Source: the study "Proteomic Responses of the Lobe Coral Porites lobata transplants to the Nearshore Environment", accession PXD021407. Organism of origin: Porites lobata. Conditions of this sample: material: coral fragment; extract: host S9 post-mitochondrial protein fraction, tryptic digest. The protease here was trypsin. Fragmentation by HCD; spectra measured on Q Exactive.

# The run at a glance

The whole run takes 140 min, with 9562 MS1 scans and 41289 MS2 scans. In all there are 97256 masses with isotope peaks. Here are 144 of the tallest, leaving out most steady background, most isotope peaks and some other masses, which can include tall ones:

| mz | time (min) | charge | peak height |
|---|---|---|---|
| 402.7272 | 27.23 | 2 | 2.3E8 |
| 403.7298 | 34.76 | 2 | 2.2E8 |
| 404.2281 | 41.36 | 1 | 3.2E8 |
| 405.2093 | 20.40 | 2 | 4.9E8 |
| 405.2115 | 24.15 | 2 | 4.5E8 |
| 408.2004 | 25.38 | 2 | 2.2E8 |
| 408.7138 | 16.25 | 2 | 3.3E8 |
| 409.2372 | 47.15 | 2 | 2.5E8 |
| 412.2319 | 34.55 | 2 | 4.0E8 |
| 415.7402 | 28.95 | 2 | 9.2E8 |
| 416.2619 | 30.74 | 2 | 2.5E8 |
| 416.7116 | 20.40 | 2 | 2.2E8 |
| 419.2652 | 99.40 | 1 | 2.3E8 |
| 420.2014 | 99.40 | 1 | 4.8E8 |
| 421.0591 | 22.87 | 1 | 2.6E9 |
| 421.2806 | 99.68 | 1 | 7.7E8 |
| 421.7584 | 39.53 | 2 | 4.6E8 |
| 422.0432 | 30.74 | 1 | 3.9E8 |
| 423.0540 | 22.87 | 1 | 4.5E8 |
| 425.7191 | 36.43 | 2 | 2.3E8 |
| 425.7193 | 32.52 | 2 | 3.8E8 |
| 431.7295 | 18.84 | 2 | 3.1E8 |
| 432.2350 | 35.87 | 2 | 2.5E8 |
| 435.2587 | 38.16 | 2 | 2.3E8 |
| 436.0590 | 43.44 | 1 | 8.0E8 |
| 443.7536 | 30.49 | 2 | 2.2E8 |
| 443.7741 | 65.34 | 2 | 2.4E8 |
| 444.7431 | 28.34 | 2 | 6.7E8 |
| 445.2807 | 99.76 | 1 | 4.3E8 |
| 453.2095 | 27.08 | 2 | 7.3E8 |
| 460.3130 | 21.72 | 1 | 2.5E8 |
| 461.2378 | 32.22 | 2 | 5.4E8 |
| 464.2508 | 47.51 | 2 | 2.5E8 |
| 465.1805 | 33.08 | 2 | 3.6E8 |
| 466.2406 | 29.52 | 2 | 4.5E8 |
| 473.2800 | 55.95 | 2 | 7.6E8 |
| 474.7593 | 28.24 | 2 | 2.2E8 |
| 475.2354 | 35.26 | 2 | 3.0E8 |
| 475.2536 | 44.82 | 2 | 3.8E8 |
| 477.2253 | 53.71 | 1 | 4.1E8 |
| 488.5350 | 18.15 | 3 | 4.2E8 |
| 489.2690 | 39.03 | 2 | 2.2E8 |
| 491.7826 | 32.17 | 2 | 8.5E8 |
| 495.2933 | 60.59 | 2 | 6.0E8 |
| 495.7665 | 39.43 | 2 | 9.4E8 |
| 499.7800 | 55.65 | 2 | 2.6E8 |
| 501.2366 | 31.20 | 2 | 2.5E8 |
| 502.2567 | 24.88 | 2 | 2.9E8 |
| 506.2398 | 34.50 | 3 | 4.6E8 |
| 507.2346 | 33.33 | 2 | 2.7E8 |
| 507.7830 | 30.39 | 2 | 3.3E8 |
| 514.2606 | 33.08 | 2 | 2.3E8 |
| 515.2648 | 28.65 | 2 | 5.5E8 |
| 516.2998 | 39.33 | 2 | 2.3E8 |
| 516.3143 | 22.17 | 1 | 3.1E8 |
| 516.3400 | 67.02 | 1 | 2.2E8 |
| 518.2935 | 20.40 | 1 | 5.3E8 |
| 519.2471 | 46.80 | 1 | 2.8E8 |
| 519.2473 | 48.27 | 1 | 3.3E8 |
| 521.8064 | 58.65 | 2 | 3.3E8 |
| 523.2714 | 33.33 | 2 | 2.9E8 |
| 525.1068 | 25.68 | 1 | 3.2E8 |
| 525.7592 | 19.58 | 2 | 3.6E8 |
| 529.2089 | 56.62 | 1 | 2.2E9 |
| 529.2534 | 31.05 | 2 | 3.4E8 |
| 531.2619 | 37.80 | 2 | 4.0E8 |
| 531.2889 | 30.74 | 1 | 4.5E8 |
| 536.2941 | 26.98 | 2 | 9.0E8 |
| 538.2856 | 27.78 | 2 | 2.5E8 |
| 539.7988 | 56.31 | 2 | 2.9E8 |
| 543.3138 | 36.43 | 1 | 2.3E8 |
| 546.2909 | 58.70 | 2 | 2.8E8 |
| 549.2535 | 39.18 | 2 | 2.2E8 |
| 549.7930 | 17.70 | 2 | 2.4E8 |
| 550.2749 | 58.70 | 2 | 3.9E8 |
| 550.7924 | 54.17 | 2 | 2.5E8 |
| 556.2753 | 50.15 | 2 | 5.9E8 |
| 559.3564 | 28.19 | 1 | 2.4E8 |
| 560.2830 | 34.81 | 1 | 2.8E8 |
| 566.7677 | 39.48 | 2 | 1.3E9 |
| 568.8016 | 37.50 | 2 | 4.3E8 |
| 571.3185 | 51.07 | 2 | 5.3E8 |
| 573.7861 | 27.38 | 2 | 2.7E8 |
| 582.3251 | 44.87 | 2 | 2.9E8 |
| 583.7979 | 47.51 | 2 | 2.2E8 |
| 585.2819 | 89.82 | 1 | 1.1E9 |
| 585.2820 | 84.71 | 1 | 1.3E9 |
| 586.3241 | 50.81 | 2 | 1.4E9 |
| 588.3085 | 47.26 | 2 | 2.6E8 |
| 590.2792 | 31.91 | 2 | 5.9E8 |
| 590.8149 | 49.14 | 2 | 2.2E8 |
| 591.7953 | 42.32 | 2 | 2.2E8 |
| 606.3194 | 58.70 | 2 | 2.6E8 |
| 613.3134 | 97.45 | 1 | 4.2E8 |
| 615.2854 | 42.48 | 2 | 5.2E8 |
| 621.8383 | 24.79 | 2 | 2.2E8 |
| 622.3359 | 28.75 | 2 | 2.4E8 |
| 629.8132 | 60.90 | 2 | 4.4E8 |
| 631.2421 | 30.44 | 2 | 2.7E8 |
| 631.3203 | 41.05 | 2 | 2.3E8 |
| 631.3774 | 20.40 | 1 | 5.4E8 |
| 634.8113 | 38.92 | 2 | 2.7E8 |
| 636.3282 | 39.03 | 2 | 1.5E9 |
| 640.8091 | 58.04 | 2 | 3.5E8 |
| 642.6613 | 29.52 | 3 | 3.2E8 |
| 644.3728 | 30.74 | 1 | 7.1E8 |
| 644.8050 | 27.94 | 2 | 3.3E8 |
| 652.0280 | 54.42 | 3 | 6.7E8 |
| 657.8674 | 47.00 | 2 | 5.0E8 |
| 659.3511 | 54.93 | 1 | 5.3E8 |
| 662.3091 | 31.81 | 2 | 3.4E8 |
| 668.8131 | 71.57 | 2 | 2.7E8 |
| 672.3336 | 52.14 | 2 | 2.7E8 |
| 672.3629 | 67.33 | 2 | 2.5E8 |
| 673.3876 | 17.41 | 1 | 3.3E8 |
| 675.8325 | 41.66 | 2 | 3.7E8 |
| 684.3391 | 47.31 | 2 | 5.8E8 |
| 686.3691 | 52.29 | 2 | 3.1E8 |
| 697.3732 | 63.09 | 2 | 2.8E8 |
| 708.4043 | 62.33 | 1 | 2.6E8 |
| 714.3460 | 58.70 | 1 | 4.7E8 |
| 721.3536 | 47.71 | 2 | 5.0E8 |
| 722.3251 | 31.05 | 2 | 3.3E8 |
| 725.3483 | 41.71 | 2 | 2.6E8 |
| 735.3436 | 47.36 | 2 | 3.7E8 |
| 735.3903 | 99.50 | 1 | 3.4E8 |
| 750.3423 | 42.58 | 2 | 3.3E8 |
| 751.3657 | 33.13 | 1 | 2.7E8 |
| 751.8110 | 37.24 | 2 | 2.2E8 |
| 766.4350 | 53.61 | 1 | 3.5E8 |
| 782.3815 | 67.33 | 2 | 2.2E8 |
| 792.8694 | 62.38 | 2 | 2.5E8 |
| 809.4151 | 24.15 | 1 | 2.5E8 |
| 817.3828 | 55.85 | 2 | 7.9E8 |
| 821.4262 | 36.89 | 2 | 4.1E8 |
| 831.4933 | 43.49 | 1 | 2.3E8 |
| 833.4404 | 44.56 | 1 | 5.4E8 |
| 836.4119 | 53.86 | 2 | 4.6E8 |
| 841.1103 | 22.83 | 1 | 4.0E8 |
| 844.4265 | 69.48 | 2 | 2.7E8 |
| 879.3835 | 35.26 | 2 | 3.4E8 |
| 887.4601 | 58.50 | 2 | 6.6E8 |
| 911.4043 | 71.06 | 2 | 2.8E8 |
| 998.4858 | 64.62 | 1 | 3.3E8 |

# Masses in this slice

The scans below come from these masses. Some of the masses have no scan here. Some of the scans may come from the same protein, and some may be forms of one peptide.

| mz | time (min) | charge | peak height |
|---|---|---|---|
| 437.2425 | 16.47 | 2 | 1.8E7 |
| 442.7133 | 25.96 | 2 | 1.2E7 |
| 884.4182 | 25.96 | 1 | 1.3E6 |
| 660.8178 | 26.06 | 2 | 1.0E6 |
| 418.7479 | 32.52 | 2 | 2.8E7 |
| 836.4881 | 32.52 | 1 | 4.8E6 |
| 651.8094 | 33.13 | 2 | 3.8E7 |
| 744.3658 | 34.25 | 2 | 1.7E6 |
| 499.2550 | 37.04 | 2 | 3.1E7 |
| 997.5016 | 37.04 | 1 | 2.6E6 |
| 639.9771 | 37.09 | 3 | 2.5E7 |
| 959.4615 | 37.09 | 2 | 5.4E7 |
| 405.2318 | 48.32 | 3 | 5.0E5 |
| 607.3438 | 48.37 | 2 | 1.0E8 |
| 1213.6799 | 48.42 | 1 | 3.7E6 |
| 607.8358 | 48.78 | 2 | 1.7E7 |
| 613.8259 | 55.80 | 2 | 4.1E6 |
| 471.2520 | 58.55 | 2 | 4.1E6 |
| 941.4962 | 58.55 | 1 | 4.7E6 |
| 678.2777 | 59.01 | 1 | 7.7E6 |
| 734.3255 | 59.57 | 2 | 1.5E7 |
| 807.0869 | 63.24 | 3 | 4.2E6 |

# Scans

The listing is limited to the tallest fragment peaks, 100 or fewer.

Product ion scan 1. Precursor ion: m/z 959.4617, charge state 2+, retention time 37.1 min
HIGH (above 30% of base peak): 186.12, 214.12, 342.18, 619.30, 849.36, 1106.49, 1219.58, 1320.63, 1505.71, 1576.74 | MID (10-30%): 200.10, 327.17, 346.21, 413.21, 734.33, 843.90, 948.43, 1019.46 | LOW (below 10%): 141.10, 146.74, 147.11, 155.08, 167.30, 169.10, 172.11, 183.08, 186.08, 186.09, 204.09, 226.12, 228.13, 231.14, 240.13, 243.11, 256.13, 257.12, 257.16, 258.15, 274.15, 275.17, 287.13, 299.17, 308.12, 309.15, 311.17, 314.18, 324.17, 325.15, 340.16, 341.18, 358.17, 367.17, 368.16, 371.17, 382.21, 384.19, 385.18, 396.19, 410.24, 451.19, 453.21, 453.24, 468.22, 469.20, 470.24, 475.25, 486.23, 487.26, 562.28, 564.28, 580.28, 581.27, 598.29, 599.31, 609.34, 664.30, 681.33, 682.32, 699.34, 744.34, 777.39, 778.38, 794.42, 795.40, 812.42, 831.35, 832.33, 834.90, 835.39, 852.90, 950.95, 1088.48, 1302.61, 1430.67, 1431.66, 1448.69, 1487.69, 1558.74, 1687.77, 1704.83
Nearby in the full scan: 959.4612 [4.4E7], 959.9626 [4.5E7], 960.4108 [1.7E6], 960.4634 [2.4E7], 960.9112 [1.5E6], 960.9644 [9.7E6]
Candidate: NVQAGQTISAVDDGSEAQK
Confidence: very strong
Other contenders: none found
Peak annotations: y1 147.11 | int. QA-CO 172.11 | int. GQ 186.09 | a2 186.12 | int. QA 200.10 | b2 214.12 | int. VQ 228.13 | int. QAG 257.12 | y2-H2O 257.16 | y2-NH3 258.15 | y2 275.17 | int. GQT 287.13 | int. VQA 299.17 | a3 314.18 | b3-H2O 324.17 | b3-NH3 325.15 | b3 342.18 | y3 346.21 | int. AGQT 358.17 | int. QAGQ 385.18 | b4-NH3 396.19 | b4 413.21 | b5-NH3 453.21 | b5 470.24 | y4 475.25 | y5 562.28 | b6-H2O 580.28 | b6-NH3 581.27 | b6 598.29 | y6 619.30 | b7-H2O 681.33 | b7-NH3 682.32 | b7 699.34 | y7 734.33 | y15-H2O²⁺ 744.34 | b8-H2O 794.42 | b8-NH3 795.40 | b8 812.42 | y8-H2O 831.35 | y8-NH3 832.33 | y17-H2O²⁺ 843.90 | y8 849.36 | y17²⁺ 852.90 | y9 948.43 | precursor-NH3²⁺ 950.95 | y10 1019.46 | y11-H2O 1088.48 | y11 1106.49 | y12 1219.58 | y13-H2O 1302.61 | y13 1320.63 | y14-H2O 1430.67 | y14-NH3 1431.66 | y14 1448.69 | y15-H2O 1487.69 | y15 1505.71 | y16-H2O 1558.74 | y16 1576.74 | y17-NH3 1687.77

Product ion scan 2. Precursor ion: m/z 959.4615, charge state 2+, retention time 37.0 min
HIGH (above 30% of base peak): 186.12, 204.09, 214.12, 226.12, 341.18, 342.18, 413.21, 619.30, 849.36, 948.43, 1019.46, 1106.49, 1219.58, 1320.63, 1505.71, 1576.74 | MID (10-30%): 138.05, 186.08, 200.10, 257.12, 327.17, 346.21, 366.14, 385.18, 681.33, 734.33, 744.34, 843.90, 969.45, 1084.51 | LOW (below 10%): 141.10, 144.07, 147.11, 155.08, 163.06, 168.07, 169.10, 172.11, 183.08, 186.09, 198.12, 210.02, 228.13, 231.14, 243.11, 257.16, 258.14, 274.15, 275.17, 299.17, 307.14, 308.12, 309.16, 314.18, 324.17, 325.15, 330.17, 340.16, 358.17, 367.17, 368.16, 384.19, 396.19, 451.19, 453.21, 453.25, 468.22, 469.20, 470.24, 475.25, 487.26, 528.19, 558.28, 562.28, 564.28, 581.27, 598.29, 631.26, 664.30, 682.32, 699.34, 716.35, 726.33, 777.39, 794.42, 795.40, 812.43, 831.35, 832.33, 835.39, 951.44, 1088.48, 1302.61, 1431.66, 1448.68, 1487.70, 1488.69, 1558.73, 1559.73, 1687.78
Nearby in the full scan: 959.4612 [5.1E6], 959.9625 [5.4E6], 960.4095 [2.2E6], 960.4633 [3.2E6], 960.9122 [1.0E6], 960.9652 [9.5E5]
The same precursor as scan 1 and at about the same time. Recurring here: that scan's y9, y10, y11, y12, y13, y14, y15 and y16.
Candidate: NVQAGQTISAVDDGSEAQK
Confidence: very strong
Other contenders: none found
Peak annotations: y1 147.11 | int. QA-CO 172.11 | int. GQ 186.09 | a2 186.12 | int. QA 200.10 | b2 214.12 | int. VQ 228.13 | int. QAG 257.12 | y2-H2O 257.16 | y2-NH3 258.14 | y2 275.17 | int. VQA 299.17 | a3 314.18 | b3-H2O 324.17 | b3-NH3 325.15 | b3 342.18 | y3 346.21 | int. AGQT 358.17 | int. QAGQ 385.18 | b4-NH3 396.19 | b4 413.21 | b5-NH3 453.21 | b5 470.24 | y4 475.25 | y5 562.28 | b6-NH3 581.27 | b6 598.29 | y6 619.30 | b7-H2O 681.33 | b7-NH3 682.32 | b7 699.34 | y7 734.33 | b8-H2O 794.42 | b8-NH3 795.40 | b8 812.43 | y8-H2O 831.35 | y8-NH3 832.33 | y17-H2O²⁺ 843.90 | y8 849.36 | y9 948.43 | y10 1019.46 | y11-H2O 1088.48 | y11 1106.49 | y12 1219.58 | y13-H2O 1302.61 | y13 1320.63 | y14-NH3 1431.66 | y14 1448.68 | y15-H2O 1487.70 | y15-NH3 1488.69 | y15 1505.71 | y16-H2O 1558.73 | y16-NH3 1559.73 | y16 1576.74 | y17-NH3 1687.78

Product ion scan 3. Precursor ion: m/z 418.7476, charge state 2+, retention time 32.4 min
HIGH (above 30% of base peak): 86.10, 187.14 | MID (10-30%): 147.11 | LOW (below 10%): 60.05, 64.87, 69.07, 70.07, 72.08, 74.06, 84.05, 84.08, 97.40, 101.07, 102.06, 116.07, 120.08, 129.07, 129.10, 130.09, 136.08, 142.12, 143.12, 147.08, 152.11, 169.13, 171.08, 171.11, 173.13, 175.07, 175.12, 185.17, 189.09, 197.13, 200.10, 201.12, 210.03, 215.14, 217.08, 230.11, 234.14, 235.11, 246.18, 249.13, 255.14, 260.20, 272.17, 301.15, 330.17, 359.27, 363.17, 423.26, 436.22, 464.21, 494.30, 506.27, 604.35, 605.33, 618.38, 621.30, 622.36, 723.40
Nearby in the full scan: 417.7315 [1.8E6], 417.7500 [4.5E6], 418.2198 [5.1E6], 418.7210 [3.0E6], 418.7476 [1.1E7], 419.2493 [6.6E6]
Candidate: ITQAYLK
Confidence: very strong
Other contenders: none found
Peak annotations: immonium T 74.06 | immonium Q-NH3 84.05 | immonium K-NH3 84.08 | immonium L/I 86.10 | immonium Q 101.07 | y1-H2O 129.10 | y1-NH3 130.09 | immonium Y 136.08 | y1 147.11 | a2 187.14 | b2-H2O 197.13 | int. QA 200.10 | b2 215.14 | int. TQ 230.11 | int. AY 235.11 | y2 260.20 | int. TQA 301.15 | int. QAY 363.17 | y3 423.26 | int. TQAY 464.21 | y4 494.30 | y5-NH3 605.33 | y5 622.36 | y6 723.40

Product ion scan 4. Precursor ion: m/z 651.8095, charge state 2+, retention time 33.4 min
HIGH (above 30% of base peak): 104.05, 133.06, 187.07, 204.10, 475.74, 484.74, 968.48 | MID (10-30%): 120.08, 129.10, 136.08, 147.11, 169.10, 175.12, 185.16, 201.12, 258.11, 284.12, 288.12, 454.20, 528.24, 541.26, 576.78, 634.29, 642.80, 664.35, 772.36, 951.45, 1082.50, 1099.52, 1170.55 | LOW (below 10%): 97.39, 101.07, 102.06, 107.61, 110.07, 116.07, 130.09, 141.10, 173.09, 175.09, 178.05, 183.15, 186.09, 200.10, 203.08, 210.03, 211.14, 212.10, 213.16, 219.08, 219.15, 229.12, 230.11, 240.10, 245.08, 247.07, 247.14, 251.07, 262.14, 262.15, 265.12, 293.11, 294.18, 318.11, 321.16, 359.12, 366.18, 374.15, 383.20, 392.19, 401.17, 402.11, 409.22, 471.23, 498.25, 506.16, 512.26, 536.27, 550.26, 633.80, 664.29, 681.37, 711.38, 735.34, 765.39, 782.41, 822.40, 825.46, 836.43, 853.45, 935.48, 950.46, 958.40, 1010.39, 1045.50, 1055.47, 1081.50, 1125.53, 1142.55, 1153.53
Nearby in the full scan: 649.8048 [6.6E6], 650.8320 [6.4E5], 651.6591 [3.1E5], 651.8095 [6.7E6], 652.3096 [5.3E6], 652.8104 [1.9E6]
Candidate: QEGRPITADMAN
Confidence: very strong
Other contenders: none found
Peak annotations: a1 101.07 | immonium E 102.06 | immonium M 104.05 | y1 133.06 | int. TA 173.09 | int. MA-CO 175.09 | int. PI-CO 183.15 | y2-H2O 186.09 | y2-NH3 187.07 | int. MA 203.08 | y2 204.10 | int. PI 211.14 | int. DM-CO 219.08 | a2 230.11 | b2-H2O 240.10 | int. DM 247.07 | b2 258.11 | int. TAD 288.12 | y3-NH3 318.11 | b7-NH3²⁺ 383.20 | b4-NH3 454.20 | b4 471.23 | b9-H2O²⁺ 475.74 | b9²⁺ 484.74 | int. PITAD 498.25 | b10-H2O²⁺ 541.26 | b10²⁺ 550.26 | b11-H2O²⁺ 576.78 | precursor-H2O²⁺ 642.80 | b6 681.37 | b7-NH3 765.39 | b7 782.41 | a8 825.46 | b8-NH3 836.43 | b8 853.45 | b9-H2O 950.46 | b9-NH3 951.45 | b9 968.48 | y10 1045.50 | b10-H2O 1081.50 | b10-NH3 1082.50 | b10 1099.52 | b11-NH3 1153.53 | b11 1170.55

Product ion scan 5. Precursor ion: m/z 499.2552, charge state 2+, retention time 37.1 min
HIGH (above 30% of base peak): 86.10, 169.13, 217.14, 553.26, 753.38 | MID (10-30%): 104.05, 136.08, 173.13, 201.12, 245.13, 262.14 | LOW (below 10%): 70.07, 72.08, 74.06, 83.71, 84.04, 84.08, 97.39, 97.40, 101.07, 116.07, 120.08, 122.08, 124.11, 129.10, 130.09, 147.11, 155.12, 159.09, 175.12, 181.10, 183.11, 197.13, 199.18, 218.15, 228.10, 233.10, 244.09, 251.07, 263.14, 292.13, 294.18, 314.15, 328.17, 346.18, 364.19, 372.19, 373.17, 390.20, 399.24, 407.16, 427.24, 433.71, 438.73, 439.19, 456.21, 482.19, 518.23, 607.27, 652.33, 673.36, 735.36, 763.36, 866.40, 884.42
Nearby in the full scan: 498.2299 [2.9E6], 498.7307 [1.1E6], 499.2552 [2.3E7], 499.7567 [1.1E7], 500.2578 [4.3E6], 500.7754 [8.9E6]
Candidate: LMTVYQDK
Confidence: very strong
Other contenders: none found
Peak annotations: immonium V 72.08 | immonium T 74.06 | immonium Q-NH3 84.04 | immonium K-NH3 84.08 | immonium L/I 86.10 | immonium Q 101.07 | immonium M 104.05 | y1-H2O 129.10 | y1-NH3 130.09 | immonium Y 136.08 | y1 147.11 | int. TV-CO 173.13 | int. TV-H2O 183.11 | int. TV 201.12 | a2 217.14 | int. MT 233.10 | int. QD 244.09 | b2 245.13 | y2 262.14 | int. VY 263.14 | int. YQ 292.13 | b3-H2O 328.17 | b3 346.18 | int. TVY 364.19 | y3-H2O 372.19 | y3-NH3 373.17 | y3 390.20 | int. YQD 407.16 | b4-H2O 427.24 | y7-H2O²⁺ 433.71 | y4 553.26 | y5 652.33 | y6-H2O 735.36 | y6 753.38 | y7-H2O 866.40 | y7 884.42

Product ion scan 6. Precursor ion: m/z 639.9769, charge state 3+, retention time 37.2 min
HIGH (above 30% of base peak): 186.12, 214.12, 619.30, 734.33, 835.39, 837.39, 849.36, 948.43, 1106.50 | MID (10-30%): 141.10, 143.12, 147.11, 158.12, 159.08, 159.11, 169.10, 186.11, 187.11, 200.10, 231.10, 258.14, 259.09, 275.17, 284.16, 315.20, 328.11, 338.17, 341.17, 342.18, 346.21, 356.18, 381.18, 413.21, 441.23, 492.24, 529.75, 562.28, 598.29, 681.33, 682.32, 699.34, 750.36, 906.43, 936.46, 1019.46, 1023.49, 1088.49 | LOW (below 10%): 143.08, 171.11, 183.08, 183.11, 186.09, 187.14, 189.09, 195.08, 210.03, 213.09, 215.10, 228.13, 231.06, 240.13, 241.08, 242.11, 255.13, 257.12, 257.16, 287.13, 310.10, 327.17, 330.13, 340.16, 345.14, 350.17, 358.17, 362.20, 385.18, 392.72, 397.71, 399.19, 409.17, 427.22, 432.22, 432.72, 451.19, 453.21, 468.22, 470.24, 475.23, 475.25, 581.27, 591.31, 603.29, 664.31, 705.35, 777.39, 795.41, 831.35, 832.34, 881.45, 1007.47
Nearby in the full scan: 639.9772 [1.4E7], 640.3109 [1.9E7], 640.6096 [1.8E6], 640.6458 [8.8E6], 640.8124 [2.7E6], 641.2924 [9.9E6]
Same neutral mass as scan 1, at another charge and at about the same time. Recurring here: that scan's y4, y5, y6, y7, y8, y9, y10 and y11.
Candidate: NVQAGQTISAVDDGSEAQK
Confidence: very strong
Other contenders: none found
Peak annotations: int. AV-CO 143.12 | y1 147.11 | int. SA 159.08 | int. AV 171.11 | int. GQ 186.09 | a2 186.12 | int. VD-CO 187.11 | int. QA 200.10 | b2 214.12 | int. VD 215.10 | int. VQ 228.13 | int. DD 231.06 | int. QAG 257.12 | y2-H2O 257.16 | y2-NH3 258.14 | y2 275.17 | int. GQT 287.13 | int. VDD 330.13 | b3 342.18 | int. GSEA 345.14 | y3 346.21 | int. AGQT 358.17 | int. QAGQ 385.18 | b4 413.21 | b5-NH3 453.21 | b5 470.24 | y4 475.25 | y5 562.28 | b6-NH3 581.27 | b6 598.29 | y6 619.30 | b7-H2O 681.33 | b7-NH3 682.32 | b7 699.34 | y7 734.33 | b8-NH3 795.41 | y8-H2O 831.35 | y8-NH3 832.34 | y8 849.36 | b9-H2O 881.45 | y9 948.43 | y10 1019.46 | y11-H2O 1088.49 | y11 1106.50

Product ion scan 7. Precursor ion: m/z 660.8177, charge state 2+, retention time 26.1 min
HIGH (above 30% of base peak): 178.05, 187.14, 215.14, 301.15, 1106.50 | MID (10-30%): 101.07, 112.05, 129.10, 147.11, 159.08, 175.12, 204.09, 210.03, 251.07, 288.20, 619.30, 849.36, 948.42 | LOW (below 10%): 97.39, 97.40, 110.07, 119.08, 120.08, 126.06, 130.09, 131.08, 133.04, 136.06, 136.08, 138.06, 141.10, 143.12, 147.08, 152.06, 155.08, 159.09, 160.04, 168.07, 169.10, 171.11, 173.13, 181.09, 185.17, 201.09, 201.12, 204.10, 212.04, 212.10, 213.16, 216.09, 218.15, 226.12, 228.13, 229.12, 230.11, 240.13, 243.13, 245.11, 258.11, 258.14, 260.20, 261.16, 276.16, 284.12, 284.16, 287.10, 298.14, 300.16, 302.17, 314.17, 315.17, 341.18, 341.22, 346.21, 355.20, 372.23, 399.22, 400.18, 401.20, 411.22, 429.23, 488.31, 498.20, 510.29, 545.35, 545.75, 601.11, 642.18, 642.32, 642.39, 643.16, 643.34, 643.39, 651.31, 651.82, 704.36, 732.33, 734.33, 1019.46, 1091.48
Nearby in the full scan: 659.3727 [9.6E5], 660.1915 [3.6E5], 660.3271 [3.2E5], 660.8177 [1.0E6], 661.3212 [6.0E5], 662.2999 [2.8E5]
Against scan 2, the neutral mass is about 597.29 Da lighter. Shared peaks include scan 2's y1, y3, y6, y7, y8, y9, y10 and y11. Shifted by that mass: that scan's b8 to 215.14 (b2 here).
Candidate: TISAVDDGSEAQK
Confidence: very strong
Other contenders: none found
Peak annotations: immonium Q 101.07 | y1-H2O 129.10 | y1-NH3 130.09 | y1 147.11 | a2 187.14 | b2 215.14 | y2-NH3 258.14 | b3-H2O 284.16 | y6-H2O²⁺ 301.15 | b3 302.17 | y3 346.21 | b4-H2O 355.20 | y6 619.30 | precursor-H2O²⁺ 651.82 | y7 734.33 | y8 849.36 | y9 948.42 | y10 1019.46 | y11 1106.50

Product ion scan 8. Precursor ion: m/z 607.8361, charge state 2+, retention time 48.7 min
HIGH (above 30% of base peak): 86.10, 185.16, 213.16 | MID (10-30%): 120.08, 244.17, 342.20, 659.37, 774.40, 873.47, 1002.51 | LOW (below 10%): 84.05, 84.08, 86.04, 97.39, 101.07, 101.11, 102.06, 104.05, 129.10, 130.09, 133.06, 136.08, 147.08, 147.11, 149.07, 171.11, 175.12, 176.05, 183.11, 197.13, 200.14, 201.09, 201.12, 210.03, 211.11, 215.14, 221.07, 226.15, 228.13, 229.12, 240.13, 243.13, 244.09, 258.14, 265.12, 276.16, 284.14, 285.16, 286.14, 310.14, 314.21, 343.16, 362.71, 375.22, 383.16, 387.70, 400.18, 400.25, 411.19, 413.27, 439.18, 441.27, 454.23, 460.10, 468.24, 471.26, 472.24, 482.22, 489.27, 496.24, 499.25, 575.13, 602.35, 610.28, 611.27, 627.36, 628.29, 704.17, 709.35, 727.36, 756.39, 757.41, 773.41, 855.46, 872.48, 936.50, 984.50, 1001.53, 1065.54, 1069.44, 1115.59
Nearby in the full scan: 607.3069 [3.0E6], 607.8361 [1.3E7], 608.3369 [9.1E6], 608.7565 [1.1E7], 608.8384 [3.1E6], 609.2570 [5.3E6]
Candidate: VIEVN[Deamidated]GLNVEK
Confidence: very strong
Other contenders: none found
Peak annotations: immonium E-H2O 84.05 | immonium K-NH3 84.08 | immonium L/I 86.10 | immonium K 101.11 | immonium E 102.06 | y1-H2O 129.10 | y1-NH3 130.09 | y1 147.11 | int. GL 171.11 | a2 185.16 | int. LN-CO 200.14 | int. EV-CO 201.12 | int. EV-H2O 211.11 | b2 213.16 | int. IE-CO 215.14 | int. LN 228.13 | int. EV 229.12 | int. IE 243.13 | y2-H2O 258.14 | y2 276.16 | int. GLN 285.16 | int. N[Deamidated]GL 286.14 | a3 314.21 | b3 342.20 | int. NVE 343.16 | y3 375.22 | y7²⁺ 387.70 | int. N[Deamidated]GLN 400.18 | a4 413.27 | b4 441.27 | y4-H2O 471.26 | y4-NH3 472.24 | y4 489.27 | y5 602.35 | y6 659.37 | y7-H2O 756.39 | y7 774.40 | y8-H2O 855.46 | y8 873.47 | y9-H2O 984.50 | y9 1002.51 | y10 1115.59

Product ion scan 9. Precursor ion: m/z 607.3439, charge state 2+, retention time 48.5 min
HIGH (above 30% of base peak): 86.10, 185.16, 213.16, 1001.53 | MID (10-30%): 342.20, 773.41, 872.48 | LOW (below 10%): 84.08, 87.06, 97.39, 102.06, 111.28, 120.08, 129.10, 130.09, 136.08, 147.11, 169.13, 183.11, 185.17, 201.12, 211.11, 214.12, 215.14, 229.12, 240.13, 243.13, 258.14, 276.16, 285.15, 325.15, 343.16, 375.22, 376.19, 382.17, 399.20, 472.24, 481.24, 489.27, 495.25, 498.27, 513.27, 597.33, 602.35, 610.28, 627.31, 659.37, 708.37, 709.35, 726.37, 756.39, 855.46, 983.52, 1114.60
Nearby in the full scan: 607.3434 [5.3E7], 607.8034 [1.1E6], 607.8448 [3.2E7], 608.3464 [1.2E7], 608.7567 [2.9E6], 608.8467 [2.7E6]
Against scan 8, this peptide measures about 0.98 Da lighter. Shared peaks include scan 8's b2, b3, y1, y2, y3, y4, y5 and y6. Shifted by that mass: that scan's y7 to 773.41, y8 to 872.48, y9 to 1001.53, y10 to 1114.60.
Candidate: VIEVNGLNVEK
Confidence: very strong
Other contenders: none found
Peak annotations: immonium K-NH3 84.08 | immonium L/I 86.10 | immonium N 87.06 | immonium E 102.06 | y1-H2O 129.10 | y1-NH3 130.09 | y1 147.11 | a2 185.16 | int. EV-CO 201.12 | int. EV-H2O 211.11 | b2 213.16 | int. VN 214.12 | int. IE-CO 215.14 | int. EV 229.12 | int. IE 243.13 | y2-H2O 258.14 | y2 276.16 | int. NGL 285.15 | int. EVN-H2O 325.15 | b3 342.20 | int. EVN 343.16 | y3 375.22 | int. NGLN 399.20 | y4-NH3 472.24 | y4 489.27 | y5 602.35 | y6 659.37 | y7-NH3 756.39 | y7 773.41 | y8-NH3 855.46 | y8 872.48 | y9-H2O 983.52 | y9 1001.53 | y10 1114.60

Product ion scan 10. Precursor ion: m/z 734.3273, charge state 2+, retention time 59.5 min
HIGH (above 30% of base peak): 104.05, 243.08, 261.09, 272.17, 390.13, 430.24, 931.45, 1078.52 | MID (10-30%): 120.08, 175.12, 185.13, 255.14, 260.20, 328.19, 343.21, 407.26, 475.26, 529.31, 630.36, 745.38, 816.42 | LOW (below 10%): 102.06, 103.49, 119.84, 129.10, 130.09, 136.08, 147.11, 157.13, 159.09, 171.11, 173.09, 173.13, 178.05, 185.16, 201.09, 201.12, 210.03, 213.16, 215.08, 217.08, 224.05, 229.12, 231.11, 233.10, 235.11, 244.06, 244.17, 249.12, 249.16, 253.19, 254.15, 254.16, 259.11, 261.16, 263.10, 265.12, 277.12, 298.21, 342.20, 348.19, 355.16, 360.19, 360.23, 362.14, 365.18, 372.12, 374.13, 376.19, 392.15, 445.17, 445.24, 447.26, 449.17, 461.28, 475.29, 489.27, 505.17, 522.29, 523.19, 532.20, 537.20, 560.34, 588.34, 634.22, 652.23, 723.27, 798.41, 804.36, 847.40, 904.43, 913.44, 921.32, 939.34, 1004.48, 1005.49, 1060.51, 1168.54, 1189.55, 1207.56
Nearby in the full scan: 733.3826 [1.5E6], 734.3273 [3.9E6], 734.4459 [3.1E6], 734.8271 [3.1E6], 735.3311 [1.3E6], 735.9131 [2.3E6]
Candidate: [Acetyl]-SMEFDADTVSAPR
Confidence: very strong
Other contenders: none found
Peak annotations: a1 102.06 | immonium M 104.05 | immonium F 120.08 | int. TV-CO 173.13 | y1 175.12 | int. TV 201.12 | int. DT 217.08 | a2 233.10 | int. FD-CO 235.11 | b2-H2O 243.08 | int. EF-CO 249.12 | y2-H2O 254.16 | y2-NH3 255.14 | int. EF-H2O 259.11 | b2 261.09 | int. FD 263.10 | y2 272.17 | int. EF 277.12 | y3 343.21 | a3 362.14 | b3-H2O 372.12 | int. EFD-H2O 374.13 | b3 390.13 | int. EFD 392.15 | y4 430.24 | int. FDAD 449.17 | int. MEFD 523.19 | y5 529.31 | b4 537.20 | y6 630.36 | b5-H2O 634.22 | b5 652.23 | b6 723.27 | y7 745.38 | y8-H2O 798.41 | y8 816.42 | y9-H2O 913.44 | b8-H2O 921.32 | y9 931.45 | b8 939.34 | y10-H2O 1060.51 | y10 1078.52 | y11-H2O 1189.55 | y11 1207.56

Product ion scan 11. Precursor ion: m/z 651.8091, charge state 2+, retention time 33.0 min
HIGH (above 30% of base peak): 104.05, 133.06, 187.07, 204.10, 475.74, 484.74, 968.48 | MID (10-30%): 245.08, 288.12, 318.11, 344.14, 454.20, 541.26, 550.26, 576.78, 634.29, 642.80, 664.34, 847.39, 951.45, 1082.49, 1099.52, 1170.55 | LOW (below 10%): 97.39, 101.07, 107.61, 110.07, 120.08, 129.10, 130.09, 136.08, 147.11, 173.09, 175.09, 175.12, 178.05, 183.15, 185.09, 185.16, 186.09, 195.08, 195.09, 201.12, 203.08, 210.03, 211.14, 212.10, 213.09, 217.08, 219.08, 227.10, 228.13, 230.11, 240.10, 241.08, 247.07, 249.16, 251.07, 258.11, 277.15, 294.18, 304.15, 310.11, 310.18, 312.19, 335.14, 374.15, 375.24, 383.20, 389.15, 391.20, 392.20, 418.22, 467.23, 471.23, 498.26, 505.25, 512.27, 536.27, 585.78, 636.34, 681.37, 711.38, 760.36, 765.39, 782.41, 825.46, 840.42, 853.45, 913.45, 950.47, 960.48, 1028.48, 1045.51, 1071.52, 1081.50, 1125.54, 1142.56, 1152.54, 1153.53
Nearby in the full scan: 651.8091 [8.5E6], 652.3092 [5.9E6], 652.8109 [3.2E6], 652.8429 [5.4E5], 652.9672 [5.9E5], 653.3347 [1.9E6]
Same precursor as scan 4 and at about the same time. The peaks in common include that scan's b9, b9²⁺, b10, b10²⁺, b11, y1, y2 and y10.
Candidate: QEGRPITADMAN
Confidence: very strong
Other contenders: none found
Peak annotations: a1 101.07 | immonium M 104.05 | y1 133.06 | int. TA 173.09 | int. MA-CO 175.09 | int. PI-CO 183.15 | y2-H2O 186.09 | y2-NH3 187.07 | int. MA 203.08 | y2 204.10 | int. PI 211.14 | int. DM-CO 219.08 | a2 230.11 | b2-H2O 240.10 | b2-NH3 241.08 | int. DM 247.07 | b2 258.11 | int. TAD 288.12 | int. PIT-H2O 294.18 | int. PIT 312.19 | y3-NH3 318.11 | y3 335.14 | b7-NH3²⁺ 383.20 | int. ADMA 389.15 | b8-H2O²⁺ 418.22 | b4-NH3 454.20 | b4 471.23 | b9-H2O²⁺ 475.74 | b9²⁺ 484.74 | int. PITAD 498.26 | b10-H2O²⁺ 541.26 | b10²⁺ 550.26 | b11-H2O²⁺ 576.78 | b11²⁺ 585.78 | precursor-H2O²⁺ 642.80 | b6-NH3 664.34 | b6 681.37 | b7-NH3 765.39 | b7 782.41 | a8 825.46 | b8 853.45 | b9-H2O 950.47 | b9-NH3 951.45 | b9 968.48 | y10-NH3 1028.48 | y10 1045.51 | a10 1071.52 | b10-H2O 1081.50 | b10-NH3 1082.49 | b10 1099.52 | a11 1142.56 | b11-H2O 1152.54 | b11-NH3 1153.53 | b11 1170.55

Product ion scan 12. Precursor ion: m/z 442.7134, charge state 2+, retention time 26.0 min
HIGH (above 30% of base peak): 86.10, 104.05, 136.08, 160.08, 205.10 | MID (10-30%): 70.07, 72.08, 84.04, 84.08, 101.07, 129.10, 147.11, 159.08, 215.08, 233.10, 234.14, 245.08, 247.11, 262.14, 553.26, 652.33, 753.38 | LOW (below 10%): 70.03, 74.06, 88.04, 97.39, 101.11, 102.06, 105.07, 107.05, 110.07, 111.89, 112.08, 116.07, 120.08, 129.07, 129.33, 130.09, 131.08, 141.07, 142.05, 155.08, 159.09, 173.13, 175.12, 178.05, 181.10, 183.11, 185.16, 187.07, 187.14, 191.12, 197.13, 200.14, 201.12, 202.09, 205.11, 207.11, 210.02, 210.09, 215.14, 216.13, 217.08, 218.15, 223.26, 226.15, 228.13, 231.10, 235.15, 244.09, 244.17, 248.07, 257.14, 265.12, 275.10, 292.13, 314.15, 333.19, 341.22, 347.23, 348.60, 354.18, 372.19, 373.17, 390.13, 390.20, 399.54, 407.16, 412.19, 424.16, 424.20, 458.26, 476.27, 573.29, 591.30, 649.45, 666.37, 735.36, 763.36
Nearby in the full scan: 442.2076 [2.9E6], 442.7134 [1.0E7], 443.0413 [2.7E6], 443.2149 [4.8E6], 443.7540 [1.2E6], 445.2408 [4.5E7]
Relative to scan 5, the neutral mass is about 113.08 Da lighter. The peaks in common include scan 5's y1, y2, y3, y4, y5 and y6. Shifted by that mass: scan 5's b3 to 233.10 (b2 here).
Candidate: MTVYQDK
Confidence: very strong
Other contenders: none found
Peak annotations: immonium V 72.08 | immonium T 74.06 | immonium Q-NH3 84.04 | immonium K-NH3 84.08 | immonium D 88.04 | immonium Q 101.07 | immonium K 101.11 | immonium M 104.05 | y1-H2O 129.10 | y1-NH3 130.09 | immonium Y 136.08 | y1 147.11 | int. TV-CO 173.13 | int. TV-H2O 183.11 | int. TV 201.12 | a2 205.10 | b2-H2O 215.08 | b2 233.10 | int. QD 244.09 | y2 262.14 | int. YQ 292.13 | b3-H2O 314.15 | y3-H2O 372.19 | y3-NH3 373.17 | y3 390.20 | int. YQD 407.16 | y4 553.26 | y5 652.33 | y6-H2O 735.36 | y6 753.38

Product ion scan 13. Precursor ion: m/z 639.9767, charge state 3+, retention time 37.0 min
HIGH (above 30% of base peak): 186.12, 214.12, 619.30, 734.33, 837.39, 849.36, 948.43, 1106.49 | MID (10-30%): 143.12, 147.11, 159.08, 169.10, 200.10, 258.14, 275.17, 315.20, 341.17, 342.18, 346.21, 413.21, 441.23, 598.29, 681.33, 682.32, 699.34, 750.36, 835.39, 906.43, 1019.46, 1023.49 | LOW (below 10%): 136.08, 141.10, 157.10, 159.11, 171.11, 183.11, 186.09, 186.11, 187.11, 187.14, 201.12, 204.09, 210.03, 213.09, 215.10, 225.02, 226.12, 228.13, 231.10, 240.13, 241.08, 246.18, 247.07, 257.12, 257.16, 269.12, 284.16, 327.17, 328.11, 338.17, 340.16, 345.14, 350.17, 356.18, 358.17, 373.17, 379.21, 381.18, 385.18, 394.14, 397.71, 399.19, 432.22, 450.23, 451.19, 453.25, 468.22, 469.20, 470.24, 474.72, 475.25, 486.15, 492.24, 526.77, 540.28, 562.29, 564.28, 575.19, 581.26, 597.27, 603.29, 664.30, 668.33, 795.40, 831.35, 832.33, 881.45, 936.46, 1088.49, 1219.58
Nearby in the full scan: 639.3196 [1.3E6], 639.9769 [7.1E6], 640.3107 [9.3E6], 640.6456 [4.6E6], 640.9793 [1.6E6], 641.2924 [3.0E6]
The same neutral mass as scan 2, at another charge and at about the same time. Shared peaks include that scan's y5, y6, y7, y8, y9, y10, y11 and y12.
Candidate: NVQAGQTISAVDDGSEAQK
Confidence: very strong
Other contenders: none found
Peak annotations: int. AV-CO 143.12 | y1 147.11 | int. SA 159.08 | int. AV 171.11 | int. IS-H2O 183.11 | int. GQ 186.09 | a2 186.12 | int. VD-CO 187.11 | int. QA 200.10 | int. IS 201.12 | b2 214.12 | int. VD 215.10 | int. VQ 228.13 | int. QAG 257.12 | y2-H2O 257.16 | y2-NH3 258.14 | y2 275.17 | b3 342.18 | int. GSEA 345.14 | y3 346.21 | int. AGQT 358.17 | int. SAVD 373.17 | int. QAGQ 385.18 | b4 413.21 | b5 470.24 | y9²⁺ 474.72 | y4 475.25 | y5 562.29 | b6-NH3 581.26 | b6 598.29 | y6 619.30 | b7-H2O 681.33 | b7-NH3 682.32 | b7 699.34 | y7 734.33 | b8-NH3 795.40 | y8-H2O 831.35 | y8-NH3 832.33 | y8 849.36 | b9-H2O 881.45 | y9 948.43 | y10 1019.46 | y11-H2O 1088.49 | y11 1106.49 | y12 1219.58

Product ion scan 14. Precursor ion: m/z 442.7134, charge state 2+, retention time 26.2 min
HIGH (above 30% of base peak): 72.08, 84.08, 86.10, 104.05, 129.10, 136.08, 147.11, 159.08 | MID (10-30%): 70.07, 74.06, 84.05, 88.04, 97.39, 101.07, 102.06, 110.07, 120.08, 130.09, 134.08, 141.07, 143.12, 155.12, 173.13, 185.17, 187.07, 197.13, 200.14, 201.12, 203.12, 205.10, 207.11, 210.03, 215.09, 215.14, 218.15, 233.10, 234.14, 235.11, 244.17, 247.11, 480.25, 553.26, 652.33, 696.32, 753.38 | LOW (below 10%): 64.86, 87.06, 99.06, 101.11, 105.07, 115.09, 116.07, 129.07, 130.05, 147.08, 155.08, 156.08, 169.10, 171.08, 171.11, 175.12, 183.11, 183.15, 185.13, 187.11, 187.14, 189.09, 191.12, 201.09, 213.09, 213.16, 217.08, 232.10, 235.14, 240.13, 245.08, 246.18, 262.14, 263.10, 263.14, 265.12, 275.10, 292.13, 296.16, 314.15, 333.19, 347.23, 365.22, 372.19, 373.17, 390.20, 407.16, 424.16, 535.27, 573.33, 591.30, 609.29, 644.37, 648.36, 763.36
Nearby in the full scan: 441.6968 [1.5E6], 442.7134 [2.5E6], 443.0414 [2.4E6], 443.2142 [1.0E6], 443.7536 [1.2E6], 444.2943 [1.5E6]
The same precursor as scan 12 and at about the same time. The peaks in common include scan 12's b2, y1, y2, y3, y4, y5 and y6.
Candidate: MTVYQDK
Confidence: very strong
Other contenders: none found
Peak annotations: immonium V 72.08 | immonium T 74.06 | immonium Q-NH3 84.05 | immonium K-NH3 84.08 | immonium D 88.04 | immonium Q 101.07 | immonium K 101.11 | immonium M 104.05 | y1-H2O 129.10 | y1-NH3 130.09 | immonium Y 136.08 | y1 147.11 | a2 205.10 | b2-H2O 215.09 | b2 233.10 | y2 262.14 | b3-H2O 314.15 | y3-H2O 372.19 | y3-NH3 373.17 | y3 390.20 | int. YQD 407.16 | y4 553.26 | y5 652.33 | y6 753.38

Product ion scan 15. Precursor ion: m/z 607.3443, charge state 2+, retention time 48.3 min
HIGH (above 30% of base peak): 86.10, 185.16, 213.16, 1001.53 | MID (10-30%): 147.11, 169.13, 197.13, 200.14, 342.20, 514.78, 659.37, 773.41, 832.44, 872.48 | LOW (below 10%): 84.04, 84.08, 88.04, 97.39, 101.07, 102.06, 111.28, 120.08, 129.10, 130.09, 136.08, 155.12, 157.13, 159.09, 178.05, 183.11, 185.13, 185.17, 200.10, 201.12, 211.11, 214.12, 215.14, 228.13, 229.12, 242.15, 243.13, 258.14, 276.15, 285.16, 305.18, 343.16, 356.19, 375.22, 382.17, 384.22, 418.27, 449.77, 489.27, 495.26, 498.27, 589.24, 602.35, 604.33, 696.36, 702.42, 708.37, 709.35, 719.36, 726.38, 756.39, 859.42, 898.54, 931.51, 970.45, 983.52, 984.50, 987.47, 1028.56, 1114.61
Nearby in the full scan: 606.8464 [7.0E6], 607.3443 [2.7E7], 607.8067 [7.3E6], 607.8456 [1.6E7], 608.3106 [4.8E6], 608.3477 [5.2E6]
Same precursor as scan 9 and at about the same time. The peaks in common include scan 9's y3, y4, y5, y6, y7, y8, y9 and y10.
Candidate: VIEVNGLNVEK
Confidence: very strong
Other contenders: none found
Peak annotations: immonium E-H2O 84.04 | immonium K-NH3 84.08 | immonium L/I 86.10 | immonium E 102.06 | y1-H2O 129.10 | y1-NH3 130.09 | y1 147.11 | a2 185.16 | int. LN-CO 200.14 | int. EV-CO 201.12 | int. EV-H2O 211.11 | b2 213.16 | int. VN 214.12 | int. IE-CO 215.14 | int. LN 228.13 | int. EV 229.12 | int. IE 243.13 | y2-H2O 258.14 | y2 276.15 | int. NGL 285.16 | b3 342.20 | int. EVN 343.16 | y3 375.22 | int. VNGL 384.22 | y4 489.27 | y5 602.35 | y6 659.37 | y7-NH3 756.39 | y7 773.41 | y8 872.48 | y9-H2O 983.52 | y9-NH3 984.50 | y9 1001.53 | y10 1114.61

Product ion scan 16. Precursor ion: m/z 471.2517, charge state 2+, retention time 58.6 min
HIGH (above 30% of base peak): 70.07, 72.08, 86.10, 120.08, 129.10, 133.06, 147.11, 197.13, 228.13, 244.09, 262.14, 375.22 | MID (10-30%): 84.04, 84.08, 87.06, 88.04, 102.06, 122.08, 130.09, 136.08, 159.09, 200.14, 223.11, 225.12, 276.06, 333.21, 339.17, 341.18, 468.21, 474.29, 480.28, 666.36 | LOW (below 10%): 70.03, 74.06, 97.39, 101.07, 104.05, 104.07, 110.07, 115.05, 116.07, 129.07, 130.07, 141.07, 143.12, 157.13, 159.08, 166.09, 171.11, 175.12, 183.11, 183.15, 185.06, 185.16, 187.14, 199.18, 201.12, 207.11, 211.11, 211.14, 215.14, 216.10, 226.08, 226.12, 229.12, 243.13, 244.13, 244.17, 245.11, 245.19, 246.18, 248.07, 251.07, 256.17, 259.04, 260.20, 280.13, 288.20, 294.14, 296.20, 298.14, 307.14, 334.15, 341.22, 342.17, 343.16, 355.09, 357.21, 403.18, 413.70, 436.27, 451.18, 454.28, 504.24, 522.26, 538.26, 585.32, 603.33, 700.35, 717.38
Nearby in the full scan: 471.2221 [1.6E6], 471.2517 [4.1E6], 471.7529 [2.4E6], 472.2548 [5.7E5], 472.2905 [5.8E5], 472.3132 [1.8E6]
Candidate: [Gln->pyro-Glu]-QLNEVLDK
Confidence: strong
Other contenders: none found
Peak annotations: immonium V 72.08 | a1 84.04 | immonium K-NH3 84.08 | immonium L/I 86.10 | immonium N 87.06 | immonium D 88.04 | immonium Q 101.07 | immonium E 102.06 | y1-H2O 129.10 | y1-NH3 130.09 | y1 147.11 | a2 197.13 | b2-H2O 207.11 | b2 225.12 | y2-H2O 244.13 | y2-NH3 245.11 | y2 262.14 | b3 339.17 | int. NEV 343.16 | y3-H2O 357.21 | y3 375.22 | b4-NH3 451.18 | b4 468.21 | y4 474.29 | y5-H2O 585.32 | y5 603.33 | y6-NH3 700.35 | y6 717.38

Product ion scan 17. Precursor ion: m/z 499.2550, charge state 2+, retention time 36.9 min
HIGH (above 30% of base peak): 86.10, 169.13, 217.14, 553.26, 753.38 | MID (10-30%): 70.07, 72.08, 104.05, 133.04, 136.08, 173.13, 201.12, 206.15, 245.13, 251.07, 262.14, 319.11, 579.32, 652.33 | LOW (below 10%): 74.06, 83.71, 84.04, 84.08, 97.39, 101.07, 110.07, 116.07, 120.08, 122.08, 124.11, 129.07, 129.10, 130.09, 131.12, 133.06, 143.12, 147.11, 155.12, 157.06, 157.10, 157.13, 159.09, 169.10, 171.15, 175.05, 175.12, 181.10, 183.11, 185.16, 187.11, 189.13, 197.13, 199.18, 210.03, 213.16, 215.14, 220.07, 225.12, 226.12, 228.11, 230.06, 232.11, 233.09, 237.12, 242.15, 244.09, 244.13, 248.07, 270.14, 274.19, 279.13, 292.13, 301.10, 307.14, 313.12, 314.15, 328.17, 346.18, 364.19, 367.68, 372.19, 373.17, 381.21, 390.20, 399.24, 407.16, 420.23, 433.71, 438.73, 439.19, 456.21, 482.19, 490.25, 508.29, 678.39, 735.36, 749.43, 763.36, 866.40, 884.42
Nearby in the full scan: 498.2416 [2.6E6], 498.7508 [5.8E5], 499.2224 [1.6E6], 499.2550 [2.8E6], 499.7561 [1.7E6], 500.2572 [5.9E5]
The same precursor as scan 5 and at about the same time. The peaks in common include scan 5's b3, y1, y2, y3, y4, y5, y6 and y7.
Candidate: LMTVYQDK
Confidence: very strong
Other contenders: none found
Peak annotations: immonium V 72.08 | immonium T 74.06 | immonium Q-NH3 84.04 | immonium K-NH3 84.08 | immonium L/I 86.10 | immonium Q 101.07 | immonium M 104.05 | y1-H2O 129.10 | y1-NH3 130.09 | immonium Y 136.08 | y1 147.11 | int. TV-CO 173.13 | int. TV-H2O 183.11 | int. TV 201.12 | a2 217.14 | int. MT 233.09 | int. QD 244.09 | y2-H2O 244.13 | b2 245.13 | y2 262.14 | int. YQ 292.13 | b3-H2O 328.17 | b3 346.18 | int. TVY 364.19 | y3-H2O 372.19 | y3-NH3 373.17 | y3 390.20 | int. YQD 407.16 | y7-H2O²⁺ 433.71 | precursor-H2O²⁺ 490.25 | y4 553.26 | y5 652.33 | y6-H2O 735.36 | y6 753.38 | y7-H2O 866.40 | y7 884.42

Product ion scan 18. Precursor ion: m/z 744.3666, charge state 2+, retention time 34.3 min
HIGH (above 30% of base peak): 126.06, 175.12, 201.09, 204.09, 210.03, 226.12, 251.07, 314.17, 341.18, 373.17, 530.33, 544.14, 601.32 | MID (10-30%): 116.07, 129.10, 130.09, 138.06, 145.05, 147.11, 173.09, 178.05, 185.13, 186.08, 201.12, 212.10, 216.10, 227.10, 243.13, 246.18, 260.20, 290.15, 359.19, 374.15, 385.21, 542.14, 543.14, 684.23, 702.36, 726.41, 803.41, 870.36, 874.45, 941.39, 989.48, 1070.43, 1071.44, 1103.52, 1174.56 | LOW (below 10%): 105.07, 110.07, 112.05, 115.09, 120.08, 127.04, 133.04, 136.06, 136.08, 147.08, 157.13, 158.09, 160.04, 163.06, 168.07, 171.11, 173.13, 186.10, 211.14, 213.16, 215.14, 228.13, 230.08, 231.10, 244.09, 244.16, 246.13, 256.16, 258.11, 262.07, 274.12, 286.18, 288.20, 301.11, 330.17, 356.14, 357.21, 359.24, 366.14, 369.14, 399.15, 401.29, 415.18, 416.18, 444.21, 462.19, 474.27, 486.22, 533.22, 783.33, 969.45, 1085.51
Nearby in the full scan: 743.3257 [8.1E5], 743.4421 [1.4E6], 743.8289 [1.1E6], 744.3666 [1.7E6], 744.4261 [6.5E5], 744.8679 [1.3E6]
Candidate: AEIANDATTPEEVK
Confidence: very strong
Other contenders: none found
Peak annotations: y1-H2O 129.10 | y1-NH3 130.09 | y1 147.11 | a2 173.09 | b2 201.09 | y2 246.18 | a3 286.18 | int. AND 301.11 | b3 314.17 | int. PEE 356.14 | y3-H2O 357.21 | b4 385.21 | y5 601.32 | y6 702.36 | y7 803.41 | y8 874.45 | y9 989.48 | y10-H2O 1085.51 | y10 1103.52 | y11 1174.56

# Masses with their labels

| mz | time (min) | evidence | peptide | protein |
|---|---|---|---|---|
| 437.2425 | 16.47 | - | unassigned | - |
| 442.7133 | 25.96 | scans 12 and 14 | MTVYQDK | PDZ domain-containing protein (A0ABN8QN86) |
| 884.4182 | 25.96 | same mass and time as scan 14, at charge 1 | MTVYQDK | PDZ domain-containing protein (A0ABN8QN86) |
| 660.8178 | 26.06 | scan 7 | TISAVDDGSEAQK | PDZ domain-containing protein (A0ABN8QN86) |
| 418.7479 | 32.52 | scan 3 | ITQAYLK | PDZ domain-containing protein (A0ABN8QN86) |
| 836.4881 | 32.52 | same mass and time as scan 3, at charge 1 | ITQAYLK | PDZ domain-containing protein (A0ABN8QN86) |
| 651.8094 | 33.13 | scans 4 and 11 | QEGRPITADMAN | PDZ domain-containing protein (A0ABN8QN86) |
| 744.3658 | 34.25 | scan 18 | AEIANDATTPEEVK | PDZ domain-containing protein (A0ABN8QN86) |
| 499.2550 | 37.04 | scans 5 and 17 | LMTVYQDK | PDZ domain-containing protein (A0ABN8QN86) |
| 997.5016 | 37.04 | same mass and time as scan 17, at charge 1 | LMTVYQDK | PDZ domain-containing protein (A0ABN8QN86) |
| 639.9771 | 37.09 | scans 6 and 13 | NVQAGQTISAVDDGSEAQK | PDZ domain-containing protein (A0ABN8QN86) |
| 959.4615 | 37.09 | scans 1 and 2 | NVQAGQTISAVDDGSEAQK | PDZ domain-containing protein (A0ABN8QN86) |
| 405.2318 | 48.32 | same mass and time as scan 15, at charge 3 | VIEVNGLNVEK | PDZ domain-containing protein (A0ABN8QN86) |
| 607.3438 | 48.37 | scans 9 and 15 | VIEVNGLNVEK | PDZ domain-containing protein (A0ABN8QN86) |
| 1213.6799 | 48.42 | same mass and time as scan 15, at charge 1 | VIEVNGLNVEK | PDZ domain-containing protein (A0ABN8QN86) |
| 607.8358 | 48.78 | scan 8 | VIEVN[Deamidated]GLNVEK | PDZ domain-containing protein (A0ABN8QN86) |
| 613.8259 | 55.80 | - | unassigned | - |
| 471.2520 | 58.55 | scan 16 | [Gln->pyro-Glu]-QLNEVLDK | PDZ domain-containing protein (A0ABN8QN86) |
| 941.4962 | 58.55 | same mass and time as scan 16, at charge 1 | [Gln->pyro-Glu]-QLNEVLDK | PDZ domain-containing protein (A0ABN8QN86) |
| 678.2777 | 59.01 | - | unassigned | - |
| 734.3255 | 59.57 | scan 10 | [Acetyl]-SMEFDADTVSAPR | PDZ domain-containing protein (A0ABN8QN86) |
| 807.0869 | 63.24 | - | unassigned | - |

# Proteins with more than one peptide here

- Scans 1, 2, 3, 4, 5, 6, 7, 8, 9, 10, 11, 12, 13, 14, 15, 16, 17 and 18: 10 peptides of PDZ domain-containing protein (PLOB_00008707, A0ABN8QN86). These scans cover residues 2-14, 34-52, 61-71, 96-122 and 175-196 of its 275 residues.